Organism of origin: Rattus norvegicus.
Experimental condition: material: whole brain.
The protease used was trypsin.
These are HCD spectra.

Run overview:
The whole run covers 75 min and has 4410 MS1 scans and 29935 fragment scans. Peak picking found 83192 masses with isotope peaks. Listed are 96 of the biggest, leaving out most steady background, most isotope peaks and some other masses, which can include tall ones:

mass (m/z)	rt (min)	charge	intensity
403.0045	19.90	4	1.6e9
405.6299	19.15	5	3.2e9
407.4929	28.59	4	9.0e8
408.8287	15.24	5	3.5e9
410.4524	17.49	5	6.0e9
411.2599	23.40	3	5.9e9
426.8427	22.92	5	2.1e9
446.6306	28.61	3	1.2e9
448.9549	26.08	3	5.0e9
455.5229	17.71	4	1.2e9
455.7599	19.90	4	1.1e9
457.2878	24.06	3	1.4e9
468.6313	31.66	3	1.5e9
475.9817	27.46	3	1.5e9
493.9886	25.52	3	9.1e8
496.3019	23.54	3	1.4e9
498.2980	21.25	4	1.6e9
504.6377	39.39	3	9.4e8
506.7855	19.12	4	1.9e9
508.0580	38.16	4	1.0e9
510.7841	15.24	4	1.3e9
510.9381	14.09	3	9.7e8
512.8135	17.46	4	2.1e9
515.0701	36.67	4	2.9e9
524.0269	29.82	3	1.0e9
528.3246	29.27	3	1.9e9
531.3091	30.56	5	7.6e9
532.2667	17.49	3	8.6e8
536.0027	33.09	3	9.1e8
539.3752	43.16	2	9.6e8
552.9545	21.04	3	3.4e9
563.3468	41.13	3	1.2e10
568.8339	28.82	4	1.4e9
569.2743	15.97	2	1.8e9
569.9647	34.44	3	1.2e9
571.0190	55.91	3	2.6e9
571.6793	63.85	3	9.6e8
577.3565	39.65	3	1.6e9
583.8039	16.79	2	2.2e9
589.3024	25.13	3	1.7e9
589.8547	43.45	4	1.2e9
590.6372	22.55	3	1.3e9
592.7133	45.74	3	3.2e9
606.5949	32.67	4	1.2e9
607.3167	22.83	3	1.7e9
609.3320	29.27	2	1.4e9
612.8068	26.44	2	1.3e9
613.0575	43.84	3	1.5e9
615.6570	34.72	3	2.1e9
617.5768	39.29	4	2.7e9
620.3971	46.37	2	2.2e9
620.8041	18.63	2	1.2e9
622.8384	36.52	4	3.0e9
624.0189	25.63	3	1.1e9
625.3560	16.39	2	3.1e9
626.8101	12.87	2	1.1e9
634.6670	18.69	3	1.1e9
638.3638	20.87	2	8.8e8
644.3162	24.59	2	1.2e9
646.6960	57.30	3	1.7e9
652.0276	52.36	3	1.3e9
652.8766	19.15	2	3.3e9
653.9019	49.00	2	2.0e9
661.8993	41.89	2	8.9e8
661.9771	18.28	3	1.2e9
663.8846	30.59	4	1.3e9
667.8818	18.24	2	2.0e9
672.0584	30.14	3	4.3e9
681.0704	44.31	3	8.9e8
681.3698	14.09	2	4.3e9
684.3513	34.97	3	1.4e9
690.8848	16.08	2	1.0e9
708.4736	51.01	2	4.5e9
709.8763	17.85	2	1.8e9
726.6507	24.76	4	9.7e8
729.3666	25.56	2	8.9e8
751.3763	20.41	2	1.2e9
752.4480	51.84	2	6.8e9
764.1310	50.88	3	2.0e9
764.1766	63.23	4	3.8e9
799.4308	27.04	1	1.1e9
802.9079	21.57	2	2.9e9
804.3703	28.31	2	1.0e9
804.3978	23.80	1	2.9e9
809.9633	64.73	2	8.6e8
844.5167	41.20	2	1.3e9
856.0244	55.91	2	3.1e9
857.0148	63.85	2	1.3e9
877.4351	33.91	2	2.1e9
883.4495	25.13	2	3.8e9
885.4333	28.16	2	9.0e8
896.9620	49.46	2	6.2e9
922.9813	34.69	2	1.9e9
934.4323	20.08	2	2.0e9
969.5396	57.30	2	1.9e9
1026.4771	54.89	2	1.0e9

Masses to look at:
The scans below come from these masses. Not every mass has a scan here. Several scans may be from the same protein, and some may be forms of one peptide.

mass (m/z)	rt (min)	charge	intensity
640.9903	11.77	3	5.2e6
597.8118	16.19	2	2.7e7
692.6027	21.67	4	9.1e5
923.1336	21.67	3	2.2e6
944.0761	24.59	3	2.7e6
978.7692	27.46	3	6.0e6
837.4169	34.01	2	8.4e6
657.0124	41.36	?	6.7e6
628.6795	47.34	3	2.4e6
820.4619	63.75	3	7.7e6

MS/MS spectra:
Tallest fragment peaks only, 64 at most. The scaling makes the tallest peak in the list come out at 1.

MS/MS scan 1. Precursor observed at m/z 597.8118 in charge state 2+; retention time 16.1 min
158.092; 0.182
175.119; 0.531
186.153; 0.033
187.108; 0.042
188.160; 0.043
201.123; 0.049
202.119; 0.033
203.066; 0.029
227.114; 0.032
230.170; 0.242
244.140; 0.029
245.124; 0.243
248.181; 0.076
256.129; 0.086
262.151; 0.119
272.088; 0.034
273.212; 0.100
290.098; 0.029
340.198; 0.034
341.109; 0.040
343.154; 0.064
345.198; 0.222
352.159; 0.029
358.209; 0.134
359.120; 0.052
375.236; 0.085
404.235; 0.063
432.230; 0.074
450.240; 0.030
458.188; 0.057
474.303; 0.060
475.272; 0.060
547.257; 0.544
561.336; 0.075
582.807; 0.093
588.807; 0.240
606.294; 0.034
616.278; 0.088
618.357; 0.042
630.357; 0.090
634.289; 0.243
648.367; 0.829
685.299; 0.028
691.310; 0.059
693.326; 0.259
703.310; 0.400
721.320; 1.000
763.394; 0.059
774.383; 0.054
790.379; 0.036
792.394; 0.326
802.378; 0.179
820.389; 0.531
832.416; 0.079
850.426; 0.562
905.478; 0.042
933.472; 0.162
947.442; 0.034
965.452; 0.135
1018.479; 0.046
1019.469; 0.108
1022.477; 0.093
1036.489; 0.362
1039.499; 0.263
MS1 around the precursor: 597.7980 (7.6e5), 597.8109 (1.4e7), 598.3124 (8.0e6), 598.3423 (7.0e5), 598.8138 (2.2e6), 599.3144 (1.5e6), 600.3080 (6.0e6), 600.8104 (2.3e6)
Fragment assignments: 158.092 = y1-NH3, 175.119 = y1, 187.108 = internal SV, 201.123 = internal LS, 203.066 = internal SD, 230.170 = intact tag, 244.140 = y2-H2O, 245.124 = y2-NH3, 262.151 = y2, 272.088 = internal SDS-H2O, 290.098 = internal SDS, 345.198 = b1, 358.209 = y3-NH3, 375.236 = y3, 404.235 = a2, 432.230 = b2, 474.303 = y4, 547.257 = b3, 561.336 = y5, 588.807 = precursor-H2O++, 606.294 = a4, 616.278 = b4-H2O, 630.357 = y6-H2O, 634.289 = b4, 648.367 = y6, 693.326 = a5, 703.310 = b5-H2O, 721.320 = b5, 763.394 = y7, 792.394 = a6, 802.378 = b6-H2O, 820.389 = b6, 832.416 = y8-H2O, 850.426 = y8, 905.478 = a7, 933.472 = b7
Hits:
- [TMT6plex]-DSDSSVLSR 99%
Source protein: TSC22 domain family, member 2 (Tsc22d2, D3ZDW3)

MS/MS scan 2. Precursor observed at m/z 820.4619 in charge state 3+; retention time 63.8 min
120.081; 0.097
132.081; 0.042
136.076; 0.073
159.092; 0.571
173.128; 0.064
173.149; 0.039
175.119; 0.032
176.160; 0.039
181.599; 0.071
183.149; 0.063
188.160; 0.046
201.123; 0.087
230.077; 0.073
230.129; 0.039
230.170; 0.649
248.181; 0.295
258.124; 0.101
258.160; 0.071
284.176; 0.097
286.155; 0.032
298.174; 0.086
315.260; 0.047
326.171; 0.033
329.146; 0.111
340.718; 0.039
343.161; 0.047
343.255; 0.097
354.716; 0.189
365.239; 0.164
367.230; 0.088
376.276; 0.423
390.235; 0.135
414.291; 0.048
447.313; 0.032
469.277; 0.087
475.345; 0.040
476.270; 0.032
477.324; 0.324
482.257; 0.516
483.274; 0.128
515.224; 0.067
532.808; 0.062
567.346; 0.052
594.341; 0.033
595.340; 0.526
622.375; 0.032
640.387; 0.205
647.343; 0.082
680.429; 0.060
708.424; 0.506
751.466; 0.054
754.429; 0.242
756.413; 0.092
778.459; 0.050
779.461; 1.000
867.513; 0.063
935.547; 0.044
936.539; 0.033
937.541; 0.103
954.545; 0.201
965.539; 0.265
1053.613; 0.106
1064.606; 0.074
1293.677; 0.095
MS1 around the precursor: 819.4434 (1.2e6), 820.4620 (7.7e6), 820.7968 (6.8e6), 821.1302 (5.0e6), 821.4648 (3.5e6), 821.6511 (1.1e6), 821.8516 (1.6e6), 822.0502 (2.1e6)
Fragment assignments: 136.076 = imm. Y, 159.092 = imm. W, 173.128 = internal SL-CO, 201.123 = internal SL, 230.077 = internal ND, 230.129 = internal AW-CO, 230.170 = intact tag, 258.124 = internal AW, 258.160 = internal WV-CO, 286.155 = internal WV, 298.174 = b3++, 329.146 = internal VND, 343.161 = internal NDI, 354.716 = b4++, 367.230 = b1, 376.276 = y1, 390.235 = b5++, 477.324 = y2, 482.257 = b2, 483.274 = b6++, 515.224 = internal WVND, 532.808 = b7++, 567.346 = a3, 595.340 = b3, 622.375 = y3-H2O, 640.387 = y3, 647.343 = b9++, 680.429 = a4, 708.424 = b4, 751.466 = a5, 754.429 = y4, 779.461 = b5, 867.513 = y5, 936.539 = y6-H2O, 937.541 = a6, 954.545 = y6, 965.539 = b6, 1053.613 = y7, 1064.606 = b7, 1293.677 = b9
Hits:
- [TMT6plex]-HDIIAWVNDIVSLNYTK[TMT6plex] 99%
Source protein: Microtubule-associated protein RP/EB family member 2 (Mapre2, Q3B8Q0)

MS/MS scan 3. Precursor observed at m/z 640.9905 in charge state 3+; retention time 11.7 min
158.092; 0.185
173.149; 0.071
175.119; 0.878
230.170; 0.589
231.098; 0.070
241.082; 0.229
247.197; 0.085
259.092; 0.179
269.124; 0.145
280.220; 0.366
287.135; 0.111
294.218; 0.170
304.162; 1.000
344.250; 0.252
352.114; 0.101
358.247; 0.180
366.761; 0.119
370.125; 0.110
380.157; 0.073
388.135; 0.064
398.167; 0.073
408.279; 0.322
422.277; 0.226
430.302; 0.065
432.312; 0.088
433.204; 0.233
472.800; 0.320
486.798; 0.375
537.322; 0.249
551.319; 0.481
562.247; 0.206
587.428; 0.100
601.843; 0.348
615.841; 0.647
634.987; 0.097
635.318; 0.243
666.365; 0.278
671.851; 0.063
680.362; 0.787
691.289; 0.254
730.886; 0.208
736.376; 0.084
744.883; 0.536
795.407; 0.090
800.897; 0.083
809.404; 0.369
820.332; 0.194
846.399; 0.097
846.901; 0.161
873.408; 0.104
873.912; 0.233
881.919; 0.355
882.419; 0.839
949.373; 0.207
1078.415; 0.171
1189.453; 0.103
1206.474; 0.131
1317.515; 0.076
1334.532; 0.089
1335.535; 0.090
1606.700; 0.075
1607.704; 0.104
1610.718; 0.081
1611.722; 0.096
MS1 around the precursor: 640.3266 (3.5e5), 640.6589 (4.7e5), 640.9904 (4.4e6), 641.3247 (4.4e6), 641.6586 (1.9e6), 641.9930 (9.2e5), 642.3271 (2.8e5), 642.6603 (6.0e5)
Fragment assignments: 158.092 = y1-NH3, 175.119 = y1, 230.170 = intact tag, 231.098 = internal EE-CO, 241.082 = internal EE-H2O, 259.092 = internal EE, 287.135 = y2-NH3, 294.218 = b1++, 304.162 = y2, 358.247 = b2++, 370.125 = internal EEE-H2O, 388.135 = internal EEE, 422.277 = b3++, 433.204 = y3, 486.798 = b4++, 551.319 = b5++, 562.247 = y4, 587.428 = b1, 615.841 = b6++, 634.987 = precursor-H2O+++, 635.318 = precursor-NH3+++, 671.851 = b7-NH3++, 680.362 = b7++, 691.289 = y5, 736.376 = b8-NH3++, 744.883 = b8++, 800.897 = b9-NH3++, 809.404 = b9++, 820.332 = y6, 949.373 = y7, 1078.415 = y8, 1189.453 = y9-NH3, 1206.474 = y9, 1317.515 = y10-NH3, 1334.532 = y10, 1335.535 = y10 M+1
Hits:
- [TMT6plex]-K[TMT6plex]QQEEEEEEER 99%
Source protein: Chromogranin-A (Chga, P10354)

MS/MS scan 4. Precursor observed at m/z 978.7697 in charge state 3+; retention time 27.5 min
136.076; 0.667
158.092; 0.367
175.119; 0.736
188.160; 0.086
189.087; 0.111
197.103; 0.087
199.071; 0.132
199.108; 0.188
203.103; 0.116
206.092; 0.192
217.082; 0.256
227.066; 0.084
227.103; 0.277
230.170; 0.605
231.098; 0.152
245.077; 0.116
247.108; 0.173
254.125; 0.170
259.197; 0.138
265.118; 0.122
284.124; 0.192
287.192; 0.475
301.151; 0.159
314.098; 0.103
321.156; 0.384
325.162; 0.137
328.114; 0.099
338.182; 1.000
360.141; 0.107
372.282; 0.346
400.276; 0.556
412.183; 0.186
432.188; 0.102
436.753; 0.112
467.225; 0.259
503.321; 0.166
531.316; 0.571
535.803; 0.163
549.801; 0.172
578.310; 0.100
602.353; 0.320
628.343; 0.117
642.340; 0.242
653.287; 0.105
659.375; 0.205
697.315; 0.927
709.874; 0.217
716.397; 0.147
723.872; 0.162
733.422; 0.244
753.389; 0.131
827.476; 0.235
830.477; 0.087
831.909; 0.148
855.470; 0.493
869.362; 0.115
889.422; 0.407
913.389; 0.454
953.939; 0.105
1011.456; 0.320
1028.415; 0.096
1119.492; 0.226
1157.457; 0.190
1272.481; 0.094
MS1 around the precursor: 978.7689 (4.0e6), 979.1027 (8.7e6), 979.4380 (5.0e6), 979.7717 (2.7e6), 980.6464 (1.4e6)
Fragment assignments: 136.076 = imm. Y, 158.092 = y1-NH3, 175.119 = y1, 189.087 = internal SE-CO, 199.071 = internal SE-H2O, 199.108 = internal PE-CO, 203.103 = internal TE-CO, 217.082 = internal SE, 227.066 = internal ED-H2O, 227.103 = internal PE, 230.170 = intact tag, 231.098 = internal TE, 245.077 = internal ED, 259.197 = a1, 284.124 = internal PEG, 287.192 = b1, 321.156 = y2-NH3, 338.182 = y2, 360.141 = internal TEE, 372.282 = a2, 400.276 = b2, 412.183 = internal PEGQ, 436.753 = b7++, 467.225 = y3, 503.321 = a3, 531.316 = b3, 549.801 = b9++, 578.310 = b10++, 602.353 = b4, 642.340 = b11++, 659.375 = b5, 697.315 = y5, 716.397 = b6, 723.872 = b12++, 831.909 = b14++, 855.470 = b7-NH3, 889.422 = b15++, 913.389 = y7, 953.939 = b16++, 1011.456 = b17++, 1028.415 = y8, 1119.492 = b19++, 1157.457 = y9, 1272.481 = y10
Hits:
- [TMT6plex]-GLMAGGRPEGQYSEDEDTDTEEYR 99%
Source protein: Chaperone Ric-8A (Ric8a, Q80ZG1)

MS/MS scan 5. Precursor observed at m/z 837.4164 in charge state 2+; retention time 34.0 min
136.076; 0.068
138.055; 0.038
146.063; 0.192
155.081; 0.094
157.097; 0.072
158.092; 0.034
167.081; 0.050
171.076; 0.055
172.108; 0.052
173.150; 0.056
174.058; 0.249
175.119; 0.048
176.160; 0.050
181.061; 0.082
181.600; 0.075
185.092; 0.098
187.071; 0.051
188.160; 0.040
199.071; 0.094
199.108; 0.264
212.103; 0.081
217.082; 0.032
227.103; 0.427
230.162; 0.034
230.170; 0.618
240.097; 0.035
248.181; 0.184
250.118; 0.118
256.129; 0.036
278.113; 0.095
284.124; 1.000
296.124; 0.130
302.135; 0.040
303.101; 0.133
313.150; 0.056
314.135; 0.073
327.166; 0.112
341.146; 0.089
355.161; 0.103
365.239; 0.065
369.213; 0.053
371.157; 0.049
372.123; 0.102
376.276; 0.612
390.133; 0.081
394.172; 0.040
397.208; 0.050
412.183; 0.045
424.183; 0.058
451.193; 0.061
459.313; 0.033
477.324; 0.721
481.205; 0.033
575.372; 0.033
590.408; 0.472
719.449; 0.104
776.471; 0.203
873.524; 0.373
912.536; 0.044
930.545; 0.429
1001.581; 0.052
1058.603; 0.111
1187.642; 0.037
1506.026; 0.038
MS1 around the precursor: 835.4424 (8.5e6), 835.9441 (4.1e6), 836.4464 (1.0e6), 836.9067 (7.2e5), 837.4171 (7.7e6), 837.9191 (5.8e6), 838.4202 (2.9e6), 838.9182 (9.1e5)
Fragment assignments: 146.063 = a1, 155.081 = internal GP, 157.097 = internal SP-CO, 167.081 = internal SP-H2O, 174.058 = b1, 185.092 = internal SP, 187.071 = internal EG, 199.071 = internal ES-H2O, 199.108 = internal PE-CO, 212.103 = internal GPG, 217.082 = internal ES, 227.103 = internal PE, 230.170 = intact tag, 284.124 = internal PEG, 296.124 = internal ESP-H2O, 303.101 = b2, 314.135 = internal ESP, 341.146 = internal GPGE, 355.161 = internal PEGA, 371.157 = internal SPEG, 372.123 = b3-H2O, 376.276 = y1, 390.133 = b3, 397.208 = internal PGEI, 412.183 = internal PEGAG, 459.313 = y2-H2O, 477.324 = y2, 590.408 = y3, 719.449 = y4, 776.471 = y5, 873.524 = y6, 912.536 = y7-H2O, 930.545 = y7, 1001.581 = y8, 1058.603 = y9, 1187.642 = y10
Hits:
- [Acetyl]-MESPEGAGPGEITK[TMT6plex] 99%
Source protein: Dysbindin domain-containing protein 1 (Dbndd1, Q5M831)

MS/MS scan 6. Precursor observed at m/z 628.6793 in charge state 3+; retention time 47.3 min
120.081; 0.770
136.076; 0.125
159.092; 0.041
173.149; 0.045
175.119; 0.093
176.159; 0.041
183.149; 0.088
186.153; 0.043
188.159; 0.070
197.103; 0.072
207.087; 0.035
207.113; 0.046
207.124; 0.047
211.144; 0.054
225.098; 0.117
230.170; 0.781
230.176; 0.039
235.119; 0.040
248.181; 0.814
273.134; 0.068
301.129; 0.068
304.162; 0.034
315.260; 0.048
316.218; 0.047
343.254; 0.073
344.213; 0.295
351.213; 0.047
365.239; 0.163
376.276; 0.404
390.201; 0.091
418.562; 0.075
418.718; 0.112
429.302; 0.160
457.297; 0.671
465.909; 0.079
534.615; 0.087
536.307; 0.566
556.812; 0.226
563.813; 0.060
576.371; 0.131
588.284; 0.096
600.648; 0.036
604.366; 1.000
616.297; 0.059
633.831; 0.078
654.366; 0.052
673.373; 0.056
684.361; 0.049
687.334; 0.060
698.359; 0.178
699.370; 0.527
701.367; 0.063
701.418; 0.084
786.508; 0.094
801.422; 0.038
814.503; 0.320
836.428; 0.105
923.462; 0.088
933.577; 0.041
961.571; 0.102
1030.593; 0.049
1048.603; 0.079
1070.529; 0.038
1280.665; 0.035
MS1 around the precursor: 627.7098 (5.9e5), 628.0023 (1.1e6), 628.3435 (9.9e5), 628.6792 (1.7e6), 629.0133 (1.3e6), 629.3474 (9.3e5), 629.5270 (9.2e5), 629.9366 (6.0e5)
Fragment assignments: 120.081 = imm. F, 136.076 = imm. Y, 183.149 = internal PL-CO, 197.103 = internal SH-CO, 207.087 = internal SH-H2O, 211.144 = internal PL, 225.098 = internal SH, 230.170 = intact tag, 273.134 = internal HY-CO, 301.129 = internal HY, 316.218 = a1, 344.213 = b1, 376.276 = y1, 418.718 = y4++, 429.302 = a2, 457.297 = b2, 536.307 = y2, 576.371 = a3, 604.366 = b3, 699.370 = y3, 701.418 = b4, 786.508 = a5, 814.503 = b5, 836.428 = y4, 923.462 = y5, 933.577 = a6, 961.571 = b6, 1030.593 = b7-H2O, 1048.603 = b7, 1070.529 = y6, 1280.665 = y8
Hits:
- [TMT6plex]-NLFPLFSHYC[Carbamidomethyl]K[TMT6plex] 99%
Source protein: RAD50-interacting protein 1 (Rint1, A0A8I5ZVY6)

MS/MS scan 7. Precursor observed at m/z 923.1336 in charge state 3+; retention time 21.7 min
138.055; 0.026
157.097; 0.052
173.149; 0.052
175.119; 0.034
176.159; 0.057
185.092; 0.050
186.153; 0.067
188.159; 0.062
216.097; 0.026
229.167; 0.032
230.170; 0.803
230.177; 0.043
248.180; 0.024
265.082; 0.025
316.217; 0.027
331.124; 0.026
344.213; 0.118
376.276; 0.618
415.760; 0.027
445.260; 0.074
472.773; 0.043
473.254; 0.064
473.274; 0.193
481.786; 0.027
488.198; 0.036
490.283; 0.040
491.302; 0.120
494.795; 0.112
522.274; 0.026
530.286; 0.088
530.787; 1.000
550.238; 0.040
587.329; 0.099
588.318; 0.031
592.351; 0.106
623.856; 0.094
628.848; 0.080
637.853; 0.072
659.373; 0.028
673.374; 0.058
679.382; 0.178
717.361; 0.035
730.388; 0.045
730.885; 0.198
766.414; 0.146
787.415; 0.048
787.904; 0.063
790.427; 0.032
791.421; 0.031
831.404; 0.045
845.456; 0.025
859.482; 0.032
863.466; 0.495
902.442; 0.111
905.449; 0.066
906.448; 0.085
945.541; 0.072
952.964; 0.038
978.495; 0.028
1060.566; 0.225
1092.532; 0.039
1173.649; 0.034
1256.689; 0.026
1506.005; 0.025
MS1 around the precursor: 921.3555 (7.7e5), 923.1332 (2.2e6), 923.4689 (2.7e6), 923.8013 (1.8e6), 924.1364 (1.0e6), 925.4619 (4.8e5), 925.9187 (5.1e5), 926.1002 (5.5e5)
Fragment assignments: 157.097 = internal PS-CO, 185.092 = internal PS, 216.097 = internal NT, 230.170 = intact tag, 316.217 = a1, 331.124 = internal DNT, 344.213 = b1, 376.276 = y1, 415.760 = b3++, 445.260 = a2, 473.254 = b2, 473.274 = b4++, 488.198 = internal PSSTD, 491.302 = y2, 522.274 = b5-NH3++, 530.787 = b5++, 587.329 = b6++, 588.318 = internal K[TMT6plex]DD, 592.351 = y3, 628.848 = b7-H2O++, 637.853 = b7++, 673.374 = b8++, 679.382 = y4, 717.361 = internal EK[TMT6plex]DD, 730.885 = b9++, 766.414 = y5, 787.904 = b10++, 845.456 = y6-H2O, 863.466 = y6, 945.541 = b4, 952.964 = b13++, 978.495 = y7, 1060.566 = b5, 1092.532 = y8, 1173.649 = b6, 1256.689 = b7-H2O
Hits:
- [TMT6plex]-NEK[TMT6plex]DDITADNTNDPSSTDK[TMT6plex] 99%
Source protein: SR-related CTD-associated factor 11 (Scaf11, A0A8I6GKB6)

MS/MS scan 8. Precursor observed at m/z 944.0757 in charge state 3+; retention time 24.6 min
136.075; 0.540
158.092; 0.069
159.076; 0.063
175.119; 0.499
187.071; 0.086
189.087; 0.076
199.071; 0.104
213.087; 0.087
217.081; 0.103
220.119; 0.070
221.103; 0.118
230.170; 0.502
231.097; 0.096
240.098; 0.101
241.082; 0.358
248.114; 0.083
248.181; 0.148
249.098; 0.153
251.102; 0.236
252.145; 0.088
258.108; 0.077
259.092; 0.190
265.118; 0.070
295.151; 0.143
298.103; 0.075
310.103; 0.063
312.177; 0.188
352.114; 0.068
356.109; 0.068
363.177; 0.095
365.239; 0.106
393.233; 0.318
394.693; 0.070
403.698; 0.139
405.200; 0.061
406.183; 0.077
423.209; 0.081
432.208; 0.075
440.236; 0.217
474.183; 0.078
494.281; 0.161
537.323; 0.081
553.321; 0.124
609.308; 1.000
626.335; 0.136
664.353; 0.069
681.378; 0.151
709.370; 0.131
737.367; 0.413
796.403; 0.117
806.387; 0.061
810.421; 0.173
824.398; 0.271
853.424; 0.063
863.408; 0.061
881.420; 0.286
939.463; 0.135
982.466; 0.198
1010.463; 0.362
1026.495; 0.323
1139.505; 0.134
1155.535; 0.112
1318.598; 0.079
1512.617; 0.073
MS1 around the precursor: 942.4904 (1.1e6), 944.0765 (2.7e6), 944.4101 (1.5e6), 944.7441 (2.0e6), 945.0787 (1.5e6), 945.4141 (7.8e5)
Fragment assignments: 136.075 = imm. Y, 158.092 = y1-NH3, 159.076 = internal GE-CO, 175.119 = y1, 187.071 = internal GE, 189.087 = internal TD-CO, 199.071 = internal TD-H2O, 217.081 = internal TD, 230.170 = intact tag, 231.097 = internal EE-CO, 240.098 = internal EQ-H2O, 241.082 = internal EE-H2O, 258.108 = internal EQ, 259.092 = internal EE, 295.151 = y2-NH3, 312.177 = y2, 365.239 = a1, 393.233 = b1, 423.209 = y3-NH3, 440.236 = y3, 474.183 = internal SEEQ, 494.281 = b2, 553.321 = y4, 609.308 = b3, 664.353 = y5-NH3, 681.378 = y5, 709.370 = a4, 737.367 = b4, 796.403 = a5, 806.387 = b5-H2O, 810.421 = y6, 824.398 = b5, 853.424 = a6, 863.408 = b6-H2O, 881.420 = b6, 939.463 = y7, 982.466 = a7, 1010.463 = b7, 1026.495 = y8, 1139.505 = b8, 1155.535 = y9, 1318.598 = y10, 1512.617 = b11
Hits:
- [TMT6plex]-YTDQSGEEEEDYESEEQIQHR 99%
Source protein: Ubiquinone biosynthesis protein COQ9, mitochondrial (Coq9, Q68FT1)

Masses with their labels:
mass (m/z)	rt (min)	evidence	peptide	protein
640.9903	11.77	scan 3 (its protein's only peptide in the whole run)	[TMT6plex]-K[TMT6plex]QQEEEEEEER	Chga (rests on one peptide)
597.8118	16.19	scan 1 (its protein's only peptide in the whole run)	[TMT6plex]-DSDSSVLSR	Tsc22d2 (rests on one peptide)
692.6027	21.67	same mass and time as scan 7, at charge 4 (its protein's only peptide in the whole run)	[TMT6plex]-NEK[TMT6plex]DDITADNTNDPSSTDK[TMT6plex]	Scaf11 (rests on one peptide)
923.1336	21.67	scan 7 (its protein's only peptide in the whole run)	[TMT6plex]-NEK[TMT6plex]DDITADNTNDPSSTDK[TMT6plex]	Scaf11 (rests on one peptide)
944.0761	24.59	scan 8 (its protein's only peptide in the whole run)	[TMT6plex]-YTDQSGEEEEDYESEEQIQHR	Coq9 (rests on one peptide)
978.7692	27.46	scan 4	[TMT6plex]-GLMAGGRPEGQYSEDEDTDTEEYR	Ric8a
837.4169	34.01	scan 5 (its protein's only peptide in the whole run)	[Acetyl]-MESPEGAGPGEITK[TMT6plex]	Dbndd1 (rests on one peptide)
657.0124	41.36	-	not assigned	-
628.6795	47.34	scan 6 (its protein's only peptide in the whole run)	[TMT6plex]-NLFPLFSHYC[Carbamidomethyl]K[TMT6plex]	Rint1 (rests on one peptide)
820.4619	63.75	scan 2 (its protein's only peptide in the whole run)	[TMT6plex]-HDIIAWVNDIVSLNYTK[TMT6plex]	Mapre2 (rests on one peptide)